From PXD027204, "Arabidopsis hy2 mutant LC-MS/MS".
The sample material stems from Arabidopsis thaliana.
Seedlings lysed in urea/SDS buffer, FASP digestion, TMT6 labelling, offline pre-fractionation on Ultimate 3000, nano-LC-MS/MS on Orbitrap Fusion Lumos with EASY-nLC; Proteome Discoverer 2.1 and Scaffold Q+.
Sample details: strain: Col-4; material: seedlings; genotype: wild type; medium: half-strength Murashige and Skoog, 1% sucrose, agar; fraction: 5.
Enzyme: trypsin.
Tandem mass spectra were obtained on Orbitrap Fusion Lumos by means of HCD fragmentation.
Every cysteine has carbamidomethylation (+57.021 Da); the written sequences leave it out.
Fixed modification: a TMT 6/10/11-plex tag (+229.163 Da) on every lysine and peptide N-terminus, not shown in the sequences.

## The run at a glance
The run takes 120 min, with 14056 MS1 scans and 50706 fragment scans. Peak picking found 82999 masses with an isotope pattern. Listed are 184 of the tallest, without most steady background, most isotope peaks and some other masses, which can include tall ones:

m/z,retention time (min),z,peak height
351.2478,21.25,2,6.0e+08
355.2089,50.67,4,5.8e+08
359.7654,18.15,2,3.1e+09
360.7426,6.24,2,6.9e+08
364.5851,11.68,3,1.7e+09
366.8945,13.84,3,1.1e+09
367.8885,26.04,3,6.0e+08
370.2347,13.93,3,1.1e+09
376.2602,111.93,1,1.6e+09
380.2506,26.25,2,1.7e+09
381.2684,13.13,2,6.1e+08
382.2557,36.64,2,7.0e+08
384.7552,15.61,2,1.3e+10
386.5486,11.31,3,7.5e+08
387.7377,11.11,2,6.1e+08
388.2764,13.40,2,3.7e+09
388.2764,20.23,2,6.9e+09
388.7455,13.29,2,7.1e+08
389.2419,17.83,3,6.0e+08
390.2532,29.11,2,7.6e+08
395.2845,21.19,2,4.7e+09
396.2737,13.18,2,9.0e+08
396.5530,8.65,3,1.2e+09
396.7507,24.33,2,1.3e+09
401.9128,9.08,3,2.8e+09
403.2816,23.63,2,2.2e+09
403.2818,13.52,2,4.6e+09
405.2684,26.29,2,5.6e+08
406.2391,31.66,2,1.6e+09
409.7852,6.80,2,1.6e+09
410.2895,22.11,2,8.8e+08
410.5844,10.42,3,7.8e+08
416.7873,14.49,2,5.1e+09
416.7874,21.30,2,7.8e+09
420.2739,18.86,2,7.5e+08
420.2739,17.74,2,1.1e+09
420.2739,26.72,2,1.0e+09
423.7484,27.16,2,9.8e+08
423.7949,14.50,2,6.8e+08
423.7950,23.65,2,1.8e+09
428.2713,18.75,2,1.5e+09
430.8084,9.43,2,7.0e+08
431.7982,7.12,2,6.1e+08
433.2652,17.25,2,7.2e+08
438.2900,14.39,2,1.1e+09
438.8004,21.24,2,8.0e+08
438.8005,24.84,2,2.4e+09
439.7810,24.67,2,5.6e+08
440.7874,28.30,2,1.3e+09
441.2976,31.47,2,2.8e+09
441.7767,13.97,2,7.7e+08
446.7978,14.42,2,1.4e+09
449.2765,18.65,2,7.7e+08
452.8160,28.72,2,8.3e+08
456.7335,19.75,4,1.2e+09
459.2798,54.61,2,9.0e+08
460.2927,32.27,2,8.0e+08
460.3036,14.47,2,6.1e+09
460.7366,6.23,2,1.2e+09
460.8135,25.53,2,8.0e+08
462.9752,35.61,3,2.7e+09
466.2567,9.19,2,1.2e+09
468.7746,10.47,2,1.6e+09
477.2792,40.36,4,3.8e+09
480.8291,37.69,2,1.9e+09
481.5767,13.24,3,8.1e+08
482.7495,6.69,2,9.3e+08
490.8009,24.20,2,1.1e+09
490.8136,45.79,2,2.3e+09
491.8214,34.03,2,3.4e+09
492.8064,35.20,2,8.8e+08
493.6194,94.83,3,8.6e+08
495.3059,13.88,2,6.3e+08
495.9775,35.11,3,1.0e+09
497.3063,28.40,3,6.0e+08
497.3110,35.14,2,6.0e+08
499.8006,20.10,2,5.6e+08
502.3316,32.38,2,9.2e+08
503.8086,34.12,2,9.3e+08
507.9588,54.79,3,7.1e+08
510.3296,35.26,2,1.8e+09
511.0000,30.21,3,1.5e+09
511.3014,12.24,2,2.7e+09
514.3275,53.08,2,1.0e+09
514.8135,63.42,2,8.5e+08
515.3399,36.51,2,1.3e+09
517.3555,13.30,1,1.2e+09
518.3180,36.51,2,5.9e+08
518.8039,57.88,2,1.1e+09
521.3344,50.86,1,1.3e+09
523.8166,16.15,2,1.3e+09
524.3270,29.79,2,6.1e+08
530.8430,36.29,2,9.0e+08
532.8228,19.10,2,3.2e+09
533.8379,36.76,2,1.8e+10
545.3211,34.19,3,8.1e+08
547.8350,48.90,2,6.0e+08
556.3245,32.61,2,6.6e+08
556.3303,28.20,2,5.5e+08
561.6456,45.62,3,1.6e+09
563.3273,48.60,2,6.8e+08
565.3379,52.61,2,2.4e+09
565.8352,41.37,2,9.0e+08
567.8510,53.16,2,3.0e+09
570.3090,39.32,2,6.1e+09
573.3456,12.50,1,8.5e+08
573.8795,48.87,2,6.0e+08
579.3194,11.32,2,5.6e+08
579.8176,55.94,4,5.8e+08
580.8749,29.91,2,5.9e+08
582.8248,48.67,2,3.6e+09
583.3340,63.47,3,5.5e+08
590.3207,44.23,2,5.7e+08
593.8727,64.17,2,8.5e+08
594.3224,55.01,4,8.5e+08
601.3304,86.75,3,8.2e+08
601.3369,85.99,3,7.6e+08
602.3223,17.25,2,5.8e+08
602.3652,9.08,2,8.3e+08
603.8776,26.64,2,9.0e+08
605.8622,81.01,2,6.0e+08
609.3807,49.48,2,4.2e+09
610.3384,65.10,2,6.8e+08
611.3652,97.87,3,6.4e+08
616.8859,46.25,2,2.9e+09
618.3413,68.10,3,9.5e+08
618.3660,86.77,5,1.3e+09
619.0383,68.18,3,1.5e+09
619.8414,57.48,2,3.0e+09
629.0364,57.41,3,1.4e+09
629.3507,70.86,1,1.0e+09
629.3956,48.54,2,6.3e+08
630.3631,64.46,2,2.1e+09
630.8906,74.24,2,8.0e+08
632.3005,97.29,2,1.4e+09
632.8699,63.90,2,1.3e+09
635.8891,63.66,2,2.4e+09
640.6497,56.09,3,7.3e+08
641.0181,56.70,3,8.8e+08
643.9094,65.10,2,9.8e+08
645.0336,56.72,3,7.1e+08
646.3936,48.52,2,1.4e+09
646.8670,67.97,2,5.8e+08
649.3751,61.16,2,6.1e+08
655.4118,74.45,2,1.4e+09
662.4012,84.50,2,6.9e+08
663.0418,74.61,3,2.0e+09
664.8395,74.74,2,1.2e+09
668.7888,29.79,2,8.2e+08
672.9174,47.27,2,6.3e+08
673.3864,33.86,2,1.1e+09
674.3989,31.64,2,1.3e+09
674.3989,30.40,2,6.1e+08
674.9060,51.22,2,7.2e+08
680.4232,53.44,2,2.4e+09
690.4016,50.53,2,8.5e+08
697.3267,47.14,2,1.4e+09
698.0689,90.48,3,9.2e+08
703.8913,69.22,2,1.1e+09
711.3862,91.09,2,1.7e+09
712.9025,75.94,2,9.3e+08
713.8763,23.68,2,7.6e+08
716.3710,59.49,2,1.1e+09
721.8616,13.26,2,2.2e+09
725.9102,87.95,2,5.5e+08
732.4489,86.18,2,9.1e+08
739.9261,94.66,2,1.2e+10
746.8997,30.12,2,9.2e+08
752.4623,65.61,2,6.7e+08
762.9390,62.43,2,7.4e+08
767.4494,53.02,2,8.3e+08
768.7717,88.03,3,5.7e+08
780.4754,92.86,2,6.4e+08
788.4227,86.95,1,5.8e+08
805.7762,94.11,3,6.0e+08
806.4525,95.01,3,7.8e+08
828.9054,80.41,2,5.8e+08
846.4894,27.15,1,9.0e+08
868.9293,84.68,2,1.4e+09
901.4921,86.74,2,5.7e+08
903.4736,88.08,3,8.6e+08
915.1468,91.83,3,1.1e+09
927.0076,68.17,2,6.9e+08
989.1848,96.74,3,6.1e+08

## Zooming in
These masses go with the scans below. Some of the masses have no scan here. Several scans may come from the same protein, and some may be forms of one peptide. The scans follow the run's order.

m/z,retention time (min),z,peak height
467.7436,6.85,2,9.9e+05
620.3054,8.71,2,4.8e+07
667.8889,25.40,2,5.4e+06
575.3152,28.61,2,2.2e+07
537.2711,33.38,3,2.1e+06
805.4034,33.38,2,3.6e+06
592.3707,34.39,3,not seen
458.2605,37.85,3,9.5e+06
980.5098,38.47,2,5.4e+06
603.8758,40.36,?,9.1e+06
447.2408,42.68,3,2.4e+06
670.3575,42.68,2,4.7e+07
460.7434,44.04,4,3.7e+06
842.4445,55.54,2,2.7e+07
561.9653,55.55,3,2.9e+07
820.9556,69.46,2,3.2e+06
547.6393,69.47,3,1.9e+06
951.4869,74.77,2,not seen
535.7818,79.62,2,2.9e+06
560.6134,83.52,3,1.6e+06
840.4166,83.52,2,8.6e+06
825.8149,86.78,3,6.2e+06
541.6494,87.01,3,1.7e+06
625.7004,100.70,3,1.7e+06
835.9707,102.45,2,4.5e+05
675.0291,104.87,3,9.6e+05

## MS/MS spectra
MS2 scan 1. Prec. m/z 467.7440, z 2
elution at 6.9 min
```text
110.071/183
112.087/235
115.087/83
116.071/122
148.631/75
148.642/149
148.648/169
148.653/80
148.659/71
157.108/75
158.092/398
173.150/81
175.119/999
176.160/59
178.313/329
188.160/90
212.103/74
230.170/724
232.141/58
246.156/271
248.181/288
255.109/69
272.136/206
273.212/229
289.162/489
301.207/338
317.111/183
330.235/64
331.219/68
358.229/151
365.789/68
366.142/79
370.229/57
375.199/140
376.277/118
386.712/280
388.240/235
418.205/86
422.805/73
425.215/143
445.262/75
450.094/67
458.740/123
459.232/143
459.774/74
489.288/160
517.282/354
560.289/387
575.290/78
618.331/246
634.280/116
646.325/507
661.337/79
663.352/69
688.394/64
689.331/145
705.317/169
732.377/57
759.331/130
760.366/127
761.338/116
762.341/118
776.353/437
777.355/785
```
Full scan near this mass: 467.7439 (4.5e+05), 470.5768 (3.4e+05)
Plausible peptides: {"AGSDEAR": 0.98}
Source protein: Enoyl-[acyl-carrier-protein] reductase, mitochondrial (At3g45770, Q8LCU7)
Fragment assignments: imm R-NH3 = 112.09 | y1-H2O = 157.11 | y1-NH3 = 158.09 | y1 = 175.12 | whole tag = 230.17 | y2 = 246.16 | a1 = 273.21 | b1 = 301.21 | a2 = 330.24 | b2 = 358.23 | y3 = 375.20 | b3 = 445.26 | precursor-H2O++ = 458.74 | precursor-NH3++ = 459.23 | b4 = 560.29 | y6 = 634.28 | a5 = 661.34 | b5 = 689.33 | a6 = 732.38 | b6 = 760.37

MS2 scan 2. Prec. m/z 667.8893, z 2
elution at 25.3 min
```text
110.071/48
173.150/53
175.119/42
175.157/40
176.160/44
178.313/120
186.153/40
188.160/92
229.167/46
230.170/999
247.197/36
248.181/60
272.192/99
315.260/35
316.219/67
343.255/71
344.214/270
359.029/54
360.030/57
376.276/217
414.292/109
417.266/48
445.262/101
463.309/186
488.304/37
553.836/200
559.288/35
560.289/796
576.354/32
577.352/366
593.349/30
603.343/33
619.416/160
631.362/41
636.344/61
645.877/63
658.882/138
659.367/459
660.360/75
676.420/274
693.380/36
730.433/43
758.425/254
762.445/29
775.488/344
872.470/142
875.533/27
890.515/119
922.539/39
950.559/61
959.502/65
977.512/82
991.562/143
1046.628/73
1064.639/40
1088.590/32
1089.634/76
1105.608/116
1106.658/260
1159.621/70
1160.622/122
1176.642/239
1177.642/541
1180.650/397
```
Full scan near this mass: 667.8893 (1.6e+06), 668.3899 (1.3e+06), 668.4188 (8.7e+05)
Plausible peptides: {"NTDVVNSK": 0.99}
Source protein: Peptidyl-prolyl cis-trans isomerase CYP28, chloroplastic (CYP28, O65220)
Fragment assignments: whole tag = 230.17 | a1 = 316.22 | b1 = 344.21 | y1 = 376.28 | a2 = 417.27 | b2 = 445.26 | y2 = 463.31 | b3 = 560.29 | y3 = 577.35 | precursor-H2O++ = 658.88 | y4 = 676.42 | a5 = 730.43 | b5 = 758.43 | y5 = 775.49 | b6 = 872.47 | y6 = 890.52 | b7 = 959.50 | y7 = 991.56

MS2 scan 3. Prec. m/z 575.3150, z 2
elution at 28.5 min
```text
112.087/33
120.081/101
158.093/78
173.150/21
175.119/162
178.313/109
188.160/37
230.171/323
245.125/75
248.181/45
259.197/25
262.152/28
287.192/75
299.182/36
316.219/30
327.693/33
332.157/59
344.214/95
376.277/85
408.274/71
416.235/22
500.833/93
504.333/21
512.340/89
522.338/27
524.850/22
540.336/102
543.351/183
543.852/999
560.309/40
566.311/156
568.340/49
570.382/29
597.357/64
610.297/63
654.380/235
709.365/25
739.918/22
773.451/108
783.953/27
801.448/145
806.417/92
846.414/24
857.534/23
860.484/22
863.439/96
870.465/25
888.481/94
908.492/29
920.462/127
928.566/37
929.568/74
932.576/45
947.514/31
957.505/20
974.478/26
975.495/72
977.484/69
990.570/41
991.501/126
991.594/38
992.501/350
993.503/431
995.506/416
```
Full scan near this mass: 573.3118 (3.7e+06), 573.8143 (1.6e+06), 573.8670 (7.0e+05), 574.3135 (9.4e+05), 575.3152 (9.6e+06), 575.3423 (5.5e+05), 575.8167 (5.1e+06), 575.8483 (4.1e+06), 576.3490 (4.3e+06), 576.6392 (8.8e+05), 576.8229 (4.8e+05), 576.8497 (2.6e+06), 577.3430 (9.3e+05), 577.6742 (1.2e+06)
Plausible peptides: {"GGPVGGFSSR": 0.99}
Source protein: Glycine-rich RNA-binding protein RZ1C (RZ1C, Q8RWN5)
Fragment assignments: imm R-NH3 = 112.09 | imm F = 120.08 | y1-NH3 = 158.09 | y1 = 175.12 | whole tag = 230.17 | y2-NH3 = 245.13 | a1 = 259.20 | y2 = 262.15 | b1 = 287.19 | a2 = 316.22 | y3-NH3 = 332.16 | b2 = 344.21 | a4 = 512.34 | b4 = 540.34 | precursor-H2O++ = 566.31 | b5 = 597.36 | y6 = 610.30 | b6 = 654.38 | y7 = 709.37 | a7 = 773.45 | b7 = 801.45 | y8 = 806.42 | y9-NH3 = 846.41 | a8 = 860.48 | y9 = 863.44 | b8-H2O = 870.47 | b8 = 888.48 | b9-H2O = 957.51

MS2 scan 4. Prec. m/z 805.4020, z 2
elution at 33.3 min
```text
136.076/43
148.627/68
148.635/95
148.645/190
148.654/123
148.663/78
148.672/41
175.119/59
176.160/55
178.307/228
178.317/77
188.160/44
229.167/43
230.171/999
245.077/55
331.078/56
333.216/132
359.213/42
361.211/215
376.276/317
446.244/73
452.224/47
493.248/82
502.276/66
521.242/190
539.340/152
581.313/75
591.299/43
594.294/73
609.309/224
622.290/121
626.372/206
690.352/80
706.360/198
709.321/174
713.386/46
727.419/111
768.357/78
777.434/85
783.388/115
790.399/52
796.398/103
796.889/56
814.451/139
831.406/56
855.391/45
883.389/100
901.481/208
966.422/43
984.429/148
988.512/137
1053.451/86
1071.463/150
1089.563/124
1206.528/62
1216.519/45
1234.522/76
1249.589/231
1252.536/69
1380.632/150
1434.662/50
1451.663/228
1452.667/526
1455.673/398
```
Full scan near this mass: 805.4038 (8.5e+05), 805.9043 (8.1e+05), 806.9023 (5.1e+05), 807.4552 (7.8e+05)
Plausible peptides: {"MCTSSSTSYK": 0.99}
Source protein: Peptidyl-prolyl cis-trans isomerase CYP28, chloroplastic (CYP28, O65220)
Fragment assignments: imm Y = 136.08 | whole tag = 230.17 | a1 = 333.22 | b1 = 361.21 | y1 = 376.28 | a2 = 493.25 | b2 = 521.24 | y2 = 539.34 | a3 = 594.29 | b3 = 622.29 | y3 = 626.37 | b4 = 709.32 | y4 = 727.42 | precursor-H2O++ = 796.40 | precursor-NH3++ = 796.89 | y5 = 814.45 | a6 = 855.39 | b6 = 883.39 | y6 = 901.48 | b7-H2O = 966.42 | b7 = 984.43 | y7 = 988.51 | b8-H2O = 1053.45 | b8 = 1071.46 | y8 = 1089.56 | a9 = 1206.53 | b9-H2O = 1216.52 | b9 = 1234.52 | y9 = 1249.59

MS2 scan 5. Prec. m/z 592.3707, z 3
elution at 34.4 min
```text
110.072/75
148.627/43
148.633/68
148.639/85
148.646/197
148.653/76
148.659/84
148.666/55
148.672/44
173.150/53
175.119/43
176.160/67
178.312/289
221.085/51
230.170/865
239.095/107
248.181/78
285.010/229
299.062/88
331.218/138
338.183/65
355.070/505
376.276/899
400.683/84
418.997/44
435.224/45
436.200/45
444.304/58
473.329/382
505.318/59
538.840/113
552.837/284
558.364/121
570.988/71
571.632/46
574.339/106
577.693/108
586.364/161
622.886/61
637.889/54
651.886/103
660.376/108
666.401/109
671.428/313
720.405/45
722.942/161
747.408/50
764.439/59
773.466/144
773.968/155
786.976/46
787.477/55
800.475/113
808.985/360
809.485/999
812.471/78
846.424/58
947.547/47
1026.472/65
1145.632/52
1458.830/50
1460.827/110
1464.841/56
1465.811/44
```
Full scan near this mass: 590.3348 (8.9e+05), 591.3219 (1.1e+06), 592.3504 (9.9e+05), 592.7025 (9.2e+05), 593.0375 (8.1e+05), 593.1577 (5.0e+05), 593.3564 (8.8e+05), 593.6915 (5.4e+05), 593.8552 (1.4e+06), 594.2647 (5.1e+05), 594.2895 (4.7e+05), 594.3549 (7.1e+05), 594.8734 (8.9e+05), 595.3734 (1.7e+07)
Plausible peptides: {"TLSESKPTPK": 0.99}
Source protein: Aromatic aminotransferase ISS1 (ISS1, Q9C969)
Fragment assignments: whole tag = 230.17 | b1 = 331.22 | y1 = 376.28 | b2 = 444.30 | y2 = 473.33 | b6++ = 552.84 | y6++ = 558.36 | int. ESK = 574.34 | precursor-H2O+++ = 586.36 | y7++ = 622.89 | b8++ = 651.89 | b4 = 660.38 | y8++ = 666.40 | y4 = 671.43 | y9++ = 722.94 | b5 = 747.41

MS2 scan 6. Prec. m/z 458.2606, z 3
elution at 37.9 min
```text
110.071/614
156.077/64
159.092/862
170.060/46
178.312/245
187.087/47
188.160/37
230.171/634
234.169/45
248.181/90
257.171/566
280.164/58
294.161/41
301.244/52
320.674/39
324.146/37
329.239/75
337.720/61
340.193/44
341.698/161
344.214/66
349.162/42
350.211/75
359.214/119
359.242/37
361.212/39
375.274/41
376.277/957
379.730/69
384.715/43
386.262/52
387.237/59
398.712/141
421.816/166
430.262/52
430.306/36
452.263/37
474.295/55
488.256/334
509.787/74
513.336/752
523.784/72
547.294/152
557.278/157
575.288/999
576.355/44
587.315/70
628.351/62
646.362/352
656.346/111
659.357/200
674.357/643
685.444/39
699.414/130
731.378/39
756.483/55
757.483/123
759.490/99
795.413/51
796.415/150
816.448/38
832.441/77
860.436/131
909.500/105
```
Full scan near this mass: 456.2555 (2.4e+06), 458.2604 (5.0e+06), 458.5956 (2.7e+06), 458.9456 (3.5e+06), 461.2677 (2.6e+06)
Plausible peptides: {"EESVWHK": 0.99}
Source protein: Enoyl-[acyl-carrier-protein] reductase, mitochondrial (At3g45770, Q8LCU7)
Fragment assignments: imm H = 110.07 | imm W = 159.09 | whole tag = 230.17 | y2++ = 257.17 | int. WH = 324.15 | y3-NH3++ = 341.70 | y3++ = 350.21 | b1 = 359.21 | y1 = 376.28 | b2 = 488.26 | y2 = 513.34 | a3 = 547.29 | b3-H2O = 557.28 | b3 = 575.29 | a4 = 646.36 | b4-H2O = 656.35 | b4 = 674.36 | y3 = 699.41 | a5 = 832.44 | b5 = 860.44

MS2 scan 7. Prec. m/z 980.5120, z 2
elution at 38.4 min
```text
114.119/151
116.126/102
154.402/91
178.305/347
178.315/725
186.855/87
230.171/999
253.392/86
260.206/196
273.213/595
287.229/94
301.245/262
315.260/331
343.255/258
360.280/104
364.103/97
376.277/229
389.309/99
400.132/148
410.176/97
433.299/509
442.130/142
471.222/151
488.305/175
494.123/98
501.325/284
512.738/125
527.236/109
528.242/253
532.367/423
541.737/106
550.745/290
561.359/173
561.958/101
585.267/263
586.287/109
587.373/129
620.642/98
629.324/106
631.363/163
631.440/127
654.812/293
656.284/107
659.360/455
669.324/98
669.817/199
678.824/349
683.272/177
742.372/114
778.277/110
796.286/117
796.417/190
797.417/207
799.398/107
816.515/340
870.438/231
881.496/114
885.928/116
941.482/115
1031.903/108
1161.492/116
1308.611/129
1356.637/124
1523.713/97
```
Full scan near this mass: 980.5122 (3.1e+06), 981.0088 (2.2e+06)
Plausible peptides: not identified

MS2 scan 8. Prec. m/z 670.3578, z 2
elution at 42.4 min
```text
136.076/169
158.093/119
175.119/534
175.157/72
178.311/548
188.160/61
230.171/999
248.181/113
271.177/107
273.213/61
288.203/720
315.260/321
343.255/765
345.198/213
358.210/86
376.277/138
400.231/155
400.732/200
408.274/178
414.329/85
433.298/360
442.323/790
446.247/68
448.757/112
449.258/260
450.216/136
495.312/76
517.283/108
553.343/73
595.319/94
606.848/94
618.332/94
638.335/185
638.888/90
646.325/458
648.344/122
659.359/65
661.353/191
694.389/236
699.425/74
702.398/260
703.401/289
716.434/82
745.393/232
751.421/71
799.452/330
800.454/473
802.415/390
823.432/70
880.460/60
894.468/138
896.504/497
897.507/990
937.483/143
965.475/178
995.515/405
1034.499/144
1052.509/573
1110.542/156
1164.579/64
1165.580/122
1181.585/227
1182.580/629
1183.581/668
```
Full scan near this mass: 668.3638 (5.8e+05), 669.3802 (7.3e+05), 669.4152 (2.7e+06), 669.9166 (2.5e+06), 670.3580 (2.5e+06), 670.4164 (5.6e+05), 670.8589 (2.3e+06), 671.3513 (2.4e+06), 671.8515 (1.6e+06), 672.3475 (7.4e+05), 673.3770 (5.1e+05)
Plausible peptides: {"DTAEVGYSLR": 0.99}
Source protein: Peptidyl-prolyl cis-trans isomerase CYP28, chloroplastic (CYP28, O65220)
Fragment assignments: imm Y = 136.08 | y1-NH3 = 158.09 | y1 = 175.12 | whole tag = 230.17 | y2-NH3 = 271.18 | y2 = 288.20 | b1 = 345.20 | y3-NH3 = 358.21 | b2 = 446.25 | b3 = 517.28 | y5 = 595.32 | a4 = 618.33 | b4 = 646.33 | precursor-H2O++ = 661.35 | y6 = 694.39 | b5 = 745.39 | b6 = 802.42 | y7 = 823.43 | y8 = 894.47 | a7 = 937.48 | b7 = 965.48 | y9 = 995.52 | b8-H2O = 1034.50 | b8 = 1052.51

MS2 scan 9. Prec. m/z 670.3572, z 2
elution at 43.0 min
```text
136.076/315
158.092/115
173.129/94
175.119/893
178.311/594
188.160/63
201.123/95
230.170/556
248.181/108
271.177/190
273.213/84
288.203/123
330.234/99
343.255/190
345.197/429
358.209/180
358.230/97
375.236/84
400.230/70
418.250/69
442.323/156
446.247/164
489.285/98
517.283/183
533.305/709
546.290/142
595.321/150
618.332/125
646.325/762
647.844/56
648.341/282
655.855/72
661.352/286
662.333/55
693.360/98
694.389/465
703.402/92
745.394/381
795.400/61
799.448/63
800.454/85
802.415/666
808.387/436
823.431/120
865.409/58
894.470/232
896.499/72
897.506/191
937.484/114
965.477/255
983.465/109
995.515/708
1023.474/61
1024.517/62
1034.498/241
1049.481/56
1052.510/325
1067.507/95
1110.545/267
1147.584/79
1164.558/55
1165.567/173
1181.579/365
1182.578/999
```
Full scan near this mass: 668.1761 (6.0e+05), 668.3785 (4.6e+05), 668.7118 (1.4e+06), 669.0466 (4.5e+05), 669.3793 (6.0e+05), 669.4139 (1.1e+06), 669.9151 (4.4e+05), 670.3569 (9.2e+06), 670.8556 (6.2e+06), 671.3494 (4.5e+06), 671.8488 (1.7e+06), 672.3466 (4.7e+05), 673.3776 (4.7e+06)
Same precursor as scan 8. Shared peaks include scan 8's b8, y1, y2, y5, y6, y7, y8 and y9.
Plausible peptides: {"DTAEVGYSLR": 0.99}
Source protein: Peptidyl-prolyl cis-trans isomerase CYP28, chloroplastic (CYP28, O65220)
Fragment assignments: imm Y = 136.08 | y1-NH3 = 158.09 | int. SL-CO = 173.13 | y1 = 175.12 | int. SL = 201.12 | whole tag = 230.17 | y2-NH3 = 271.18 | y2 = 288.20 | b1 = 345.20 | y3-NH3 = 358.21 | y3 = 375.24 | a2 = 418.25 | b2 = 446.25 | a3 = 489.29 | b3 = 517.28 | y5 = 595.32 | a4 = 618.33 | b4 = 646.33 | precursor-H2O++ = 661.35 | y6 = 694.39 | b5 = 745.39 | b6 = 802.42 | y7 = 823.43 | y8 = 894.47 | a7 = 937.48 | b7 = 965.48 | y9 = 995.52 | a8 = 1024.52 | b8-H2O = 1034.50 | b8 = 1052.51 | b9-H2O = 1147.58

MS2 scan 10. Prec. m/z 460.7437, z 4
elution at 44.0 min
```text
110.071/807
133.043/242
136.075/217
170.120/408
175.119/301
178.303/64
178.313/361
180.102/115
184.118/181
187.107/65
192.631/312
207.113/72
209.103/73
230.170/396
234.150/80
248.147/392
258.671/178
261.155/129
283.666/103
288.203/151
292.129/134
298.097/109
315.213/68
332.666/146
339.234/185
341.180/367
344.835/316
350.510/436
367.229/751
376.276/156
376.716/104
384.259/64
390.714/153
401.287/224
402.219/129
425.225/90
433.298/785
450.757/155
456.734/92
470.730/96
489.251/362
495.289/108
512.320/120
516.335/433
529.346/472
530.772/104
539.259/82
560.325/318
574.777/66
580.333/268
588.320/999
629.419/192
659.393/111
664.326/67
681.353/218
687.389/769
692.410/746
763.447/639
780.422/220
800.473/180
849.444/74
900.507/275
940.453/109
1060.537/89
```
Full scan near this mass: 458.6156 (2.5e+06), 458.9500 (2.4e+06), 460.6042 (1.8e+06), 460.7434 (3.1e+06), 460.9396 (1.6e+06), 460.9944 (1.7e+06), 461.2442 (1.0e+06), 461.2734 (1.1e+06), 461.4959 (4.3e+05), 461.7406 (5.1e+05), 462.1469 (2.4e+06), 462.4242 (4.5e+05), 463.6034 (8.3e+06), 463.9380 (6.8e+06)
Plausible peptides: {"HQADVCHAYQILR": 0.99}
Source protein: Vacuolar-processing enzyme beta-isozyme (bVPE, Q39044)
Fragment assignments: imm H = 110.07 | imm C(cam) = 133.04 | imm Y = 136.08 | y1 = 175.12 | b1++ = 184.12 | y3-NH3++ = 192.63 | int. HA = 209.10 | whole tag = 230.17 | b2++ = 248.15 | b3++ = 283.67 | y2 = 288.20 | int. YQ = 292.13 | int. CH = 298.10 | b4-NH3++ = 332.67 | a1 = 339.23 | b4++ = 341.18 | b1 = 367.23 | y3-NH3 = 384.26 | b5++ = 390.71 | y3 = 401.29 | y7++ = 450.76 | b6++ = 470.73 | b2 = 495.29 | y4-NH3 = 512.32 | y4 = 529.35 | y8++ = 530.77 | b7++ = 539.26 | b8++ = 574.78 | b4-NH3 = 664.33 | b4 = 681.35 | y5 = 692.41 | y6 = 763.45 | b5 = 780.42 | y7 = 900.51 | b6 = 940.45 | y8 = 1060.54

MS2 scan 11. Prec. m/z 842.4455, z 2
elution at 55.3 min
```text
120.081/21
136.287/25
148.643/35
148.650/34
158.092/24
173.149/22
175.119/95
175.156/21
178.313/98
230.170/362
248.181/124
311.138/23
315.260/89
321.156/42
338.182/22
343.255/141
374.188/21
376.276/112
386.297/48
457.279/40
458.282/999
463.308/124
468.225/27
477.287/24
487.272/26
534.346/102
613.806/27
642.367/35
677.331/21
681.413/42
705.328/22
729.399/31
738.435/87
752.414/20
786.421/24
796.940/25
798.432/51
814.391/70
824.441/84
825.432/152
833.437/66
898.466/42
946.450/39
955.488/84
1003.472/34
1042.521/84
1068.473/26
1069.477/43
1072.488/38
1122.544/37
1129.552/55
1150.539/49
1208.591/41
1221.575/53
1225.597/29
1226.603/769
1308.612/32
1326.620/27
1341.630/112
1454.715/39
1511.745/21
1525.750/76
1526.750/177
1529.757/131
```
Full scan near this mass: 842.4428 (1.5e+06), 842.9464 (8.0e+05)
Plausible peptides: {"LDPSSGCGFASK": 0.99}
Source protein: Probable xyloglucan endotransglucosylase/hydrolase protein 7 (XTH7, Q8LER3)
Fragment assignments: imm F = 120.08 | whole tag = 230.17 | a1 = 315.26 | b1 = 343.26 | y1 = 376.28 | b2 = 458.28 | y2 = 463.31 | y3 = 534.35 | y10++ = 613.81 | b4 = 642.37 | y4 = 681.41 | b5 = 729.40 | y5 = 738.44 | b6 = 786.42 | precursor-H2O++ = 833.44 | y6 = 898.47 | b7 = 946.45 | y7 = 955.49 | b8 = 1003.47 | y8 = 1042.52 | a9 = 1122.54 | y9 = 1129.55 | b9 = 1150.54 | y10-H2O = 1208.59 | b10 = 1221.58 | y10 = 1226.60 | b11 = 1308.61 | y11 = 1341.63

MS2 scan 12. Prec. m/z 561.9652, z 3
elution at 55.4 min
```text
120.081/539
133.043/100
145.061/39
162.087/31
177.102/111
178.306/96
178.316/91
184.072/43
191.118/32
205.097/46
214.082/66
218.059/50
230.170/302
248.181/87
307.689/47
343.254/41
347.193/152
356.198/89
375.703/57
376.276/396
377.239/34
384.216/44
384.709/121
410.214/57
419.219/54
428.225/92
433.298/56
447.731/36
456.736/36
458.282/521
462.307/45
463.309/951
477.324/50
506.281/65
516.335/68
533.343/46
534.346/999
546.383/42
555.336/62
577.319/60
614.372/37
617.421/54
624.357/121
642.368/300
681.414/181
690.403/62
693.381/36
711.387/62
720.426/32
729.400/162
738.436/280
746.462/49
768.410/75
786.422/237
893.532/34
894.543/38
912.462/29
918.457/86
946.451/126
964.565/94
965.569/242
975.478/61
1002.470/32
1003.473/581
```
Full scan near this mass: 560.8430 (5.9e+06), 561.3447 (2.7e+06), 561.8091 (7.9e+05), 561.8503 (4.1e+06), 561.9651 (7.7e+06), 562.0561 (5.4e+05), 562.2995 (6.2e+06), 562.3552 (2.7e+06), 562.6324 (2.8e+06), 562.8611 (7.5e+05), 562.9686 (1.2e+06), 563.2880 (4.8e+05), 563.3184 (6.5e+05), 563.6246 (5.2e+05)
The same neutral mass as scan 11, in a different charge state and at about the same time. Shared peaks include scan 11's b6, b7, b8, y1, y2, y3, y4 and y5.
Plausible peptides: {"LDPSSGCGFASK": 0.99}
Source protein: Probable xyloglucan endotransglucosylase/hydrolase protein 7 (XTH7, Q8LER3)
Fragment assignments: imm F = 120.08 | imm C(cam) = 133.04 | int. SG = 145.06 | int. GF-CO = 177.10 | int. GF = 205.10 | int. GC = 218.06 | whole tag = 230.17 | b1 = 343.25 | y1 = 376.28 | b2 = 458.28 | y2 = 463.31 | y3-H2O = 516.34 | y3 = 534.35 | b3 = 555.34 | a4 = 614.37 | b4-H2O = 624.36 | b4 = 642.37 | y4 = 681.41 | b5-H2O = 711.39 | y5-H2O = 720.43 | b5 = 729.40 | y5 = 738.44 | b6-H2O = 768.41 | b6 = 786.42 | a7 = 918.46 | b7 = 946.45 | a8 = 975.48 | b8 = 1003.47

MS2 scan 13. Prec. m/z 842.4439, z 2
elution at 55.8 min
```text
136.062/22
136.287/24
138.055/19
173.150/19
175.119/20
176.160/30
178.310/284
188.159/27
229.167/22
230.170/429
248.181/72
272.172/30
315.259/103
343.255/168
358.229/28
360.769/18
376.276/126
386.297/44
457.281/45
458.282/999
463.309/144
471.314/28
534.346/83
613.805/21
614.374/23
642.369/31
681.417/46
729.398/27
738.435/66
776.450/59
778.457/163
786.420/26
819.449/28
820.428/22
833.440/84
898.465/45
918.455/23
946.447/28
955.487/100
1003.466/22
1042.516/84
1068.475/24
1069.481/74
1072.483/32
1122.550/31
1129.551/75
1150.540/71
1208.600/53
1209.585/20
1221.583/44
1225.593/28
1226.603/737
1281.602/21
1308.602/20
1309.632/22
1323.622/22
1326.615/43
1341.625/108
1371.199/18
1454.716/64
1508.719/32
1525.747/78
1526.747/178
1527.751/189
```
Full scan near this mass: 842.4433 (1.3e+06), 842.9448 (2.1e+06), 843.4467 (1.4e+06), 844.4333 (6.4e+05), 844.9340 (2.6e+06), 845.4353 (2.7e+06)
The same neutral mass as scan 12, at another charge and at about the same time. Recurring here: scan 12's b6, b7, b8, y1, y2, y3, y4 and y5.
Plausible peptides: {"LDPSSGCGFASK": 0.99}
Source protein: Probable xyloglucan endotransglucosylase/hydrolase protein 7 (XTH7, Q8LER3)
Fragment assignments: whole tag = 230.17 | a1 = 315.26 | b1 = 343.26 | y1 = 376.28 | b2 = 458.28 | y2 = 463.31 | y3 = 534.35 | y10++ = 613.81 | a4 = 614.37 | b4 = 642.37 | y4 = 681.42 | b5 = 729.40 | y5 = 738.44 | b6 = 786.42 | precursor-H2O++ = 833.44 | y6 = 898.47 | a7 = 918.46 | b7 = 946.45 | y7 = 955.49 | b8 = 1003.47 | y8 = 1042.52 | a9 = 1122.55 | y9 = 1129.55 | b9 = 1150.54 | y10-H2O = 1208.60 | y10-NH3 = 1209.59 | b10 = 1221.58 | y10 = 1226.60 | b11 = 1308.60 | y11-H2O = 1323.62 | y11 = 1341.63

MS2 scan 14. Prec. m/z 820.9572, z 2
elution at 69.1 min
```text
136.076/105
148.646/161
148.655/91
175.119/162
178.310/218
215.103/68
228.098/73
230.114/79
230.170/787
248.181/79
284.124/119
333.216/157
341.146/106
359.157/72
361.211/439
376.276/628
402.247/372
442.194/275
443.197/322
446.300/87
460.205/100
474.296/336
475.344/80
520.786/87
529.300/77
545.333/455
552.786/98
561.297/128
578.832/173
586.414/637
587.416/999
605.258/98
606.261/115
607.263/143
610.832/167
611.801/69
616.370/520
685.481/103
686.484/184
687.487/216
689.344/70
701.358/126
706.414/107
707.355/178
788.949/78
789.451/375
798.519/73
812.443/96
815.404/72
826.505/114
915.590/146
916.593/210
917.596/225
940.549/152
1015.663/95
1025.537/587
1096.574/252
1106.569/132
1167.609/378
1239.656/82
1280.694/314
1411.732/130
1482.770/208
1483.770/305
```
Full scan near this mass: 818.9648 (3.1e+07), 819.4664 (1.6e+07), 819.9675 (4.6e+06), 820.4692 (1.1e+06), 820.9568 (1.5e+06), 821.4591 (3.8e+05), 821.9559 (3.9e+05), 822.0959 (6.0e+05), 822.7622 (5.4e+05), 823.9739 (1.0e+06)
Plausible peptides: {"MIAAPINPSDINR": 0.99}
Source protein: Enoyl-[acyl-carrier-protein] reductase, mitochondrial (At3g45770, Q8LCU7)
Fragment assignments: y1 = 175.12 | whole tag = 230.17 | a1 = 333.22 | b1 = 361.21 | y3 = 402.25 | a2 = 446.30 | b2 = 474.30 | b3 = 545.33 | b4 = 616.37 | y6 = 701.36 | precursor-NH3++ = 812.44 | y7 = 815.40 | b6 = 826.51 | b7 = 940.55 | y9 = 1025.54 | y10 = 1096.57 | y11 = 1167.61 | b10 = 1239.66 | y12 = 1280.69

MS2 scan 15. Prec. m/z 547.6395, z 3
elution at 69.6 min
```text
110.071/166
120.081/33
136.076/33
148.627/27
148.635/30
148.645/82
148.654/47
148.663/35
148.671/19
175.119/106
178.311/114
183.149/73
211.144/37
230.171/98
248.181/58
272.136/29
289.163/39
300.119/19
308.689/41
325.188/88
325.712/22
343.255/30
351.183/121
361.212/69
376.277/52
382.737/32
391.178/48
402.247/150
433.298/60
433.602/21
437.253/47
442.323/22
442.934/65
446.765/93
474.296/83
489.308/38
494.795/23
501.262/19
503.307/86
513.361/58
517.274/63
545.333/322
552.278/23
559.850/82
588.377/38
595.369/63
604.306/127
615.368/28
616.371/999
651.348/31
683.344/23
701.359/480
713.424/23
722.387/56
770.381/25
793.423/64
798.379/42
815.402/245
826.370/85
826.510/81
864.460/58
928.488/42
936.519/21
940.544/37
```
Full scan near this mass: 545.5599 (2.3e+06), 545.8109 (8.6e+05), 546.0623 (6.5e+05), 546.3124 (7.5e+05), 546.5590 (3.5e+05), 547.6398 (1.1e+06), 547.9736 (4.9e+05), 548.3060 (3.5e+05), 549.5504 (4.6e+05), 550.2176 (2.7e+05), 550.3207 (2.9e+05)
Same neutral mass as scan 14, in a different charge state and at about the same time. The peaks in common include scan 14's b3, b4, b6, b7, y1, y3, y6 and y7.
Plausible peptides: {"MIAAPINPSDINR": 0.99}
Source protein: Enoyl-[acyl-carrier-protein] reductase, mitochondrial (At3g45770, Q8LCU7)
Fragment assignments: y1 = 175.12 | int. PI-CO = 183.15 | int. PI = 211.14 | whole tag = 230.17 | y2-NH3 = 272.14 | y2 = 289.16 | int. PSD = 300.12 | int. PIN = 325.19 | y6++ = 351.18 | b1 = 361.21 | y3 = 402.25 | b2 = 474.30 | y4 = 517.27 | b3 = 545.33 | a4 = 588.38 | y5 = 604.31 | b4 = 616.37 | y6-H2O = 683.34 | y6 = 701.36 | b5 = 713.42 | y7-NH3 = 798.38 | y7 = 815.40 | b6 = 826.51 | y8 = 928.49 | b7 = 940.54

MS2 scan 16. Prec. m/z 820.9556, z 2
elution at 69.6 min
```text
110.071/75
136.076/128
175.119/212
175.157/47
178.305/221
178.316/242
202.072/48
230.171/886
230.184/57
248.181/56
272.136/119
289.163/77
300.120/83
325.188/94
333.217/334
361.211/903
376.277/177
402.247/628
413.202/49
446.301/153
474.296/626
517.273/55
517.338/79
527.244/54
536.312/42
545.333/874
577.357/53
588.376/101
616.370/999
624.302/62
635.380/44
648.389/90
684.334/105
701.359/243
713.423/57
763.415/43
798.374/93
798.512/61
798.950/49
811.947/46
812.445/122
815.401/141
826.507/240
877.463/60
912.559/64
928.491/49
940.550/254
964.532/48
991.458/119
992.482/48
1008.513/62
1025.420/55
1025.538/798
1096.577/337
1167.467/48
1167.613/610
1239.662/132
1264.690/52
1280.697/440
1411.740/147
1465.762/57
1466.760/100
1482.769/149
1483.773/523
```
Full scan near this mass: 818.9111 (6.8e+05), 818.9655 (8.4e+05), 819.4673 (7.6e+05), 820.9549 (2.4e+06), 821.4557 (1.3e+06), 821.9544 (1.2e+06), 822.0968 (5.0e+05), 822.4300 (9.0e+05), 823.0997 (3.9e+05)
Same neutral mass as scan 15, at another charge and at about the same time. The peaks in common include that scan's b7, y1, y2, y3, y4, y6, y7 and y8.
Plausible peptides: {"MIAAPINPSDINR": 0.99}
Source protein: Enoyl-[acyl-carrier-protein] reductase, mitochondrial (At3g45770, Q8LCU7)
Fragment assignments: y1 = 175.12 | whole tag = 230.17 | y2-NH3 = 272.14 | y2 = 289.16 | int. PSD = 300.12 | int. PIN = 325.19 | a1 = 333.22 | b1 = 361.21 | y3 = 402.25 | int. PSDI = 413.20 | a2 = 446.30 | b2 = 474.30 | y4 = 517.27 | a3 = 517.34 | int. PSDIN = 527.24 | b3 = 545.33 | a4 = 588.38 | b4 = 616.37 | int. PINPSD = 624.30 | y6-NH3 = 684.33 | y6 = 701.36 | b5 = 713.42 | y7-NH3 = 798.37 | a6 = 798.51 | precursor-H2O++ = 811.95 | precursor-NH3++ = 812.45 | y7 = 815.40 | b6 = 826.51 | a7 = 912.56 | y8 = 928.49 | b7 = 940.55 | y9-NH3 = 1008.51 | y9 = 1025.54 | y10 = 1096.58 | y11 = 1167.61 | b10 = 1239.66 | y12 = 1280.70

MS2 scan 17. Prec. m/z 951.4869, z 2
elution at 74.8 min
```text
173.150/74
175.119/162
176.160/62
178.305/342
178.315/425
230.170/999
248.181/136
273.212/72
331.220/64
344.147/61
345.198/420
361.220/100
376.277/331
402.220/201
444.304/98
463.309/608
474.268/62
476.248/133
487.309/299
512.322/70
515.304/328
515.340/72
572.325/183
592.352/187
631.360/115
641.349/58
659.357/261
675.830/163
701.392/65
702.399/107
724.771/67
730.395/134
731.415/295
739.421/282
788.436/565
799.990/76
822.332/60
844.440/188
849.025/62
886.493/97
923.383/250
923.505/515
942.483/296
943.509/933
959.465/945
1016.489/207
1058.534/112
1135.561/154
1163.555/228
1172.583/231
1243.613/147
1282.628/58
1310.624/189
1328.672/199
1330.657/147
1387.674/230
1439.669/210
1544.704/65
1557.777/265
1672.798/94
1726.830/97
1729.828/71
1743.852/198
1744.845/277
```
Plausible peptides: {"DGLGSANDGFFESK": 0.99}
Source protein: Protein FORGETTER 1 (FGT1, F4IF36)
Fragment assignments: whole tag = 230.17 | b1 = 345.20 | y1 = 376.28 | b2 = 402.22 | y2 = 463.31 | a3 = 487.31 | b3 = 515.30 | b4 = 572.33 | y3 = 592.35 | a5 = 631.36 | b5-H2O = 641.35 | b5 = 659.36 | a6 = 702.40 | b6 = 730.40 | y4 = 739.42 | b7 = 844.44 | y5 = 886.49 | precursor-H2O++ = 942.48 | y6 = 943.51 | b8 = 959.47 | b9 = 1016.49 | y7 = 1058.53 | a10 = 1135.56 | b10 = 1163.56 | y8 = 1172.58 | y9 = 1243.61 | a11 = 1282.63 | b11 = 1310.62 | y10 = 1330.66 | y11 = 1387.67 | b12 = 1439.67 | y13 = 1557.78

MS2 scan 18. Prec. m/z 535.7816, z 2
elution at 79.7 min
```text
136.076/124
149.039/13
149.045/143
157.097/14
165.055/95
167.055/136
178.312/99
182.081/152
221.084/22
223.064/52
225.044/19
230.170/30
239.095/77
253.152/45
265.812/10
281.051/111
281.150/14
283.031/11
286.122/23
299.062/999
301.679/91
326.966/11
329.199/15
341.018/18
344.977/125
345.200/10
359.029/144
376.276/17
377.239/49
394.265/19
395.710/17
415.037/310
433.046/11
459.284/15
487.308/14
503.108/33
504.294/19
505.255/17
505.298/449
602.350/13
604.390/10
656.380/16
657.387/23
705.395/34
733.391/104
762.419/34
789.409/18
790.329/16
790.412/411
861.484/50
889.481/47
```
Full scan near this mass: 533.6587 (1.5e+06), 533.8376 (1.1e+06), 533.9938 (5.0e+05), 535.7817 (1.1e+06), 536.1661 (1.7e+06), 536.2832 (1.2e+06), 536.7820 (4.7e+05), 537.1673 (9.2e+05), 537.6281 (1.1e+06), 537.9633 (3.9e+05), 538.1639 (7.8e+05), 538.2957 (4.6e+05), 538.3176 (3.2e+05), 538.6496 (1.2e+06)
Plausible peptides: {"FQPMGVY": 0.99}
Source protein: Probable xyloglucan endotransglucosylase/hydrolase protein 7 (XTH7, Q8LER3)
Fragment assignments: imm Y = 136.08 | y1 = 182.08 | whole tag = 230.17 | y2 = 281.15 | int. PMG = 286.12 | b1 = 377.24 | b2 = 505.30 | b3 = 602.35 | a4 = 705.40 | b4 = 733.39 | a5 = 762.42 | b5 = 790.41 | a6 = 861.48 | b6 = 889.48

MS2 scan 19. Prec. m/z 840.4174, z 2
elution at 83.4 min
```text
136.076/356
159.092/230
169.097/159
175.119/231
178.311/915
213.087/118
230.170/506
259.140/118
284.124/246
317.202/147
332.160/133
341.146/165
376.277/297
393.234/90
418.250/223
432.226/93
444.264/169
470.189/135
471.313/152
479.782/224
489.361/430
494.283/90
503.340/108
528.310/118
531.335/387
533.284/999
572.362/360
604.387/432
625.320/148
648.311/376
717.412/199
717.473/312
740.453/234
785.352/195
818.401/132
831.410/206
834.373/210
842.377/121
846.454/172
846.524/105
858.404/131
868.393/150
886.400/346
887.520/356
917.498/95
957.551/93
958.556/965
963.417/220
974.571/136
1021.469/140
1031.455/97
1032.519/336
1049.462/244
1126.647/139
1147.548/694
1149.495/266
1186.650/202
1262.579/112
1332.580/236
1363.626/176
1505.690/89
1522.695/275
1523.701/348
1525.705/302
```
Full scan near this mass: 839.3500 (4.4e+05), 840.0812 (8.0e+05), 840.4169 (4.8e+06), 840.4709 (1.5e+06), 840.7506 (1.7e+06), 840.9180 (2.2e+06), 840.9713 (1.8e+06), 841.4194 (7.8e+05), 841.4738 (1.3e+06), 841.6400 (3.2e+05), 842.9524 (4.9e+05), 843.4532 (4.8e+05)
Plausible peptides: {"STLWEADDWATR": 0.99}
Source protein: Probable xyloglucan endotransglucosylase/hydrolase protein 7 (XTH7, Q8LER3) (or a close relative)
Fragment assignments: imm W = 159.09 | y1 = 175.12 | whole tag = 230.17 | y2-NH3 = 259.14 | b1 = 317.20 | b2 = 418.25 | a3 = 503.34 | b3 = 531.34 | y4 = 533.28 | y5 = 648.31 | b4 = 717.41 | precursor-H2O++ = 831.41 | y7 = 834.37 | b5 = 846.45 | b6 = 917.50 | y8 = 963.42 | b7 = 1032.52 | b8 = 1147.55 | y9 = 1149.50 | y10 = 1262.58 | y11 = 1363.63

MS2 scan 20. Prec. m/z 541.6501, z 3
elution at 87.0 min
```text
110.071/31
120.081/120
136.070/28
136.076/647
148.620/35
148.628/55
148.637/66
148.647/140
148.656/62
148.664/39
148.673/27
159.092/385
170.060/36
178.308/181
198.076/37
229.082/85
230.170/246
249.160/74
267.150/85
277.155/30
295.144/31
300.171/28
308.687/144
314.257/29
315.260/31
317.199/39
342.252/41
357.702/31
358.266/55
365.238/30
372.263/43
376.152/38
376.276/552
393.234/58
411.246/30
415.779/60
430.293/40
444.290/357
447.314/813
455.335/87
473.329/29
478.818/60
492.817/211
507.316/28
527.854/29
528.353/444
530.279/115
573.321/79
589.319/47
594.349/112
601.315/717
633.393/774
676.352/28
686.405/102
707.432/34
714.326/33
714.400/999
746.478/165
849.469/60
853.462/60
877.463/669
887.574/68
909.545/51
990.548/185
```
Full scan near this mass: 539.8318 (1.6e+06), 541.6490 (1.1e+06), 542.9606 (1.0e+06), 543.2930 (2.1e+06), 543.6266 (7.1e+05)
Plausible peptides: {"GGEGAIYLWAK": 0.99}
Source protein: Aromatic aminotransferase ISS1 (ISS1, Q9C969)
Fragment assignments: imm Y = 136.08 | imm W = 159.09 | whole tag = 230.17 | int. IY-CO = 249.16 | int. IY = 277.16 | int. LW = 300.17 | y3-NH3++ = 308.69 | y3++ = 317.20 | y1-H2O = 358.27 | y1 = 376.28 | y2 = 447.31 | b4 = 530.28 | a5 = 573.32 | b5 = 601.32 | y3 = 633.39 | a6 = 686.41 | b6 = 714.40 | y4 = 746.48 | a7 = 849.47 | b7 = 877.46 | y5 = 909.55 | b8 = 990.55

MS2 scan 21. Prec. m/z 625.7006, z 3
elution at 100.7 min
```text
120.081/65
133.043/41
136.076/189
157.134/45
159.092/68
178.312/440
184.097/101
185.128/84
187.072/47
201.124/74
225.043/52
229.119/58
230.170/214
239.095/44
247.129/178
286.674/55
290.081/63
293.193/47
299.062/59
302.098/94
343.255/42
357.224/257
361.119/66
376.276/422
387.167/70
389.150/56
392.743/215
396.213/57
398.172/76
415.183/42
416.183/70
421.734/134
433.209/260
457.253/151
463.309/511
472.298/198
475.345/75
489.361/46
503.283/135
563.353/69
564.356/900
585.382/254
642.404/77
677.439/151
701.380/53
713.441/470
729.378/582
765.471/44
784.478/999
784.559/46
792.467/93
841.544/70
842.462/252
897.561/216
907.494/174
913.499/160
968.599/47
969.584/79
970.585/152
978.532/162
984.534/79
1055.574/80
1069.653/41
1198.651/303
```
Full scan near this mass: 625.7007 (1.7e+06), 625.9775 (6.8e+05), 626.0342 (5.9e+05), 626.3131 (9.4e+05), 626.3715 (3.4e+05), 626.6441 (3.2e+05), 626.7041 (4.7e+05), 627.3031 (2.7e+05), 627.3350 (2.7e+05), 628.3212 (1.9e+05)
Plausible peptides: {"LEIQAIADDITSK": 0.99}
Source protein: Cytochrome b6 (petB, P56773)
Fragment assignments: int. AI-CO = 157.13 | int. AI = 185.13 | int. AD = 187.07 | int. DI-CO = 201.12 | int. DI = 229.12 | whole tag = 230.17 | int. ADD = 302.10 | b1 = 343.26 | y1 = 376.28 | int. IADD = 415.18 | y2 = 463.31 | b2 = 472.30 | y3 = 564.36 | b3 = 585.38 | y4 = 677.44 | b4 = 713.44 | b5 = 784.48 | y5 = 792.47 | b6 = 897.56 | y6 = 907.49 | b7 = 968.60 | y7 = 978.53 | b9 = 1198.65

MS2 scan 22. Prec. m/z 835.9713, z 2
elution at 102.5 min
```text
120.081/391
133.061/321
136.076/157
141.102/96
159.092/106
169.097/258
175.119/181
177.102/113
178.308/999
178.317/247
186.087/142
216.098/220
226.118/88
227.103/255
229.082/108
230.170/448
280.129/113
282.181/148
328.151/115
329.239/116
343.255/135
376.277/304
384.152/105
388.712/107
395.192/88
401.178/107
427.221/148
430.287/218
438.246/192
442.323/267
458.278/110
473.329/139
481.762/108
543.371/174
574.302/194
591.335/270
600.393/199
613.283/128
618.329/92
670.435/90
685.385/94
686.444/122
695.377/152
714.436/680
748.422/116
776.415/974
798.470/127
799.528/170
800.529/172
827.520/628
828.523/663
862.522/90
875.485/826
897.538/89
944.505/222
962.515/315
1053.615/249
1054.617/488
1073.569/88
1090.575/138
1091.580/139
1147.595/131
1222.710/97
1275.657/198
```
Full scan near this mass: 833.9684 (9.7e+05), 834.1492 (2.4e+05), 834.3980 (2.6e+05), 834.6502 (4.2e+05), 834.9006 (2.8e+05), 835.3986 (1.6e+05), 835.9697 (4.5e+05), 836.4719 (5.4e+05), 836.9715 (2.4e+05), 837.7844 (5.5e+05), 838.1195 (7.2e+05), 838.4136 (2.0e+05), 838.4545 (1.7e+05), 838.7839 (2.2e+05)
Plausible peptides: {"SLLGNLPEPALGFN": 0.98}
Source protein: Enoyl-[acyl-carrier-protein] reductase, mitochondrial (At3g45770, Q8LCU7)
Fragment assignments: imm F = 120.08 | y1 = 133.06 | whole tag = 230.17 | y2 = 280.13 | int. PAL = 282.18 | int. PEPA = 395.19 | b2 = 430.29 | b3 = 543.37 | b4 = 600.39 | y6 = 618.33 | a5 = 686.44 | b5 = 714.44 | a6 = 799.53 | a6 isotope = 800.53 | b6 = 827.52 | b6 isotope = 828.52 | b8 = 1053.62

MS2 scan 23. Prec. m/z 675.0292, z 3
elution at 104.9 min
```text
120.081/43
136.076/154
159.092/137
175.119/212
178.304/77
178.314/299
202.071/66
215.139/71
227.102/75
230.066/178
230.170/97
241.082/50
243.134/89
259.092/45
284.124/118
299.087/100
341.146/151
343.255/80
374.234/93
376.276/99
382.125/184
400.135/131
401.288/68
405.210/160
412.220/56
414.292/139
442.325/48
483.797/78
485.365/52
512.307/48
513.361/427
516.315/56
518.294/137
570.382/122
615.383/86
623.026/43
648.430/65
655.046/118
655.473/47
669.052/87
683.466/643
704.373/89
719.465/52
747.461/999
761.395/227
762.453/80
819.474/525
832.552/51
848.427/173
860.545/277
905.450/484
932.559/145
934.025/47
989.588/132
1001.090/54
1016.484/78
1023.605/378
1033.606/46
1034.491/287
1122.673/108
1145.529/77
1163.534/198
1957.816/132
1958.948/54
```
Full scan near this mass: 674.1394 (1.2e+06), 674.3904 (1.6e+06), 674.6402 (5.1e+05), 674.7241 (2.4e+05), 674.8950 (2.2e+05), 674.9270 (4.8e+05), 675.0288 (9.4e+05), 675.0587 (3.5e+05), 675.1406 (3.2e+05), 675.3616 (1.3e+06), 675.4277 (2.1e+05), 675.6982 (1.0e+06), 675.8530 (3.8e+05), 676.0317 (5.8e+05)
Plausible peptides: {"LAVYALEEGSGWITER": 0.99}
Source protein: Aromatic aminotransferase ISS1 (ISS1, Q9C969)
Fragment assignments: imm Y = 136.08 | imm W = 159.09 | y1 = 175.12 | int. IT = 215.14 | whole tag = 230.17 | int. EE-H2O = 241.08 | int. LE = 243.13 | int. EE = 259.09 | b1 = 343.26 | y3 = 405.21 | b2 = 414.29 | a3 = 485.37 | b3 = 513.36 | y4 = 518.29 | y5 = 704.37 | a5 = 719.47 | b5 = 747.46 | y6 = 761.40 | a6 = 832.55 | y7 = 848.43 | b6 = 860.55 | y8 = 905.45 | b7 = 989.59 | y9-H2O = 1016.48 | y9 = 1034.49 | y10-H2O = 1145.53 | y10 = 1163.53

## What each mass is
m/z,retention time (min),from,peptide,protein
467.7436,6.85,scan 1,AGSDEAR,At3g45770
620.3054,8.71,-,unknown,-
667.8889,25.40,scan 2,NTDVVNSK,CYP28
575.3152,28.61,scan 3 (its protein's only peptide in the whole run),GGPVGGFSSR,RZ1C (rests on one peptide)
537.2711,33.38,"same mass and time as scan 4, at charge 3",MCTSSSTSYK,CYP28
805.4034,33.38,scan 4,MCTSSSTSYK,CYP28
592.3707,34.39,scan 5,TLSESKPTPK,ISS1
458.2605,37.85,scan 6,EESVWHK,At3g45770
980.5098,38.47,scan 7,unknown,-
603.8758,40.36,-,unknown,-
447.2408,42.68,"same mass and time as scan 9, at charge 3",DTAEVGYSLR,CYP28
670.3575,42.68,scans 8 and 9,DTAEVGYSLR,CYP28
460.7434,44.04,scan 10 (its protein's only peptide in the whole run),HQADVCHAYQILR,bVPE (rests on one peptide)
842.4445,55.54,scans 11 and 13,LDPSSGCGFASK,XTH7
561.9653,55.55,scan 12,LDPSSGCGFASK,XTH7
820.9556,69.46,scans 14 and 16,MIAAPINPSDINR,At3g45770
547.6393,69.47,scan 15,MIAAPINPSDINR,At3g45770
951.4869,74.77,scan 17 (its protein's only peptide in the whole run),DGLGSANDGFFESK,FGT1 (rests on one peptide)
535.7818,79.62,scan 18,FQPMGVY,XTH7
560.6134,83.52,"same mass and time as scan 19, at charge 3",STLWEADDWATR,XTH7 (or a close relative)
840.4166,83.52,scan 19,STLWEADDWATR,XTH7 (or a close relative)
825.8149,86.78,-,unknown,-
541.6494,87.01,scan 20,GGEGAIYLWAK,ISS1
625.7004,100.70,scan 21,LEIQAIADDITSK,petB
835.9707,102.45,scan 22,SLLGNLPEPALGFN,At3g45770
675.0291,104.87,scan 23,LAVYALEEGSGWITER,ISS1

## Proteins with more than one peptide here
- Scans 1, 6, 14, 15, 16 and 22: 4 peptides of Enoyl-[acyl-carrier-protein] reductase, mitochondrial (At3g45770, Q8LCU7). These scans cover residues 79-91, 147-153, 221-227 and 251-264 of its 375 residues.
- Scans 2, 4, 8 and 9: 3 peptides of Peptidyl-prolyl cis-trans isomerase CYP28, chloroplastic (CYP28, O65220). These scans cover residues 98-107, 131-140 and 145-152 of its 281 residues.
- Scans 5, 20 and 23: 3 peptides of Aromatic aminotransferase ISS1 (ISS1, Q9C969). These scans cover residues 158-167, 276-291 and 316-326 of its 394 residues.
- Scans 11, 12, 13, 18 and 19: 3 peptides of Probable xyloglucan endotransglucosylase/hydrolase protein 7 (XTH7, Q8LER3). These scans cover residues 60-71 and 188-206 of its 293 residues. 1 of the peptides could also come from a close relative.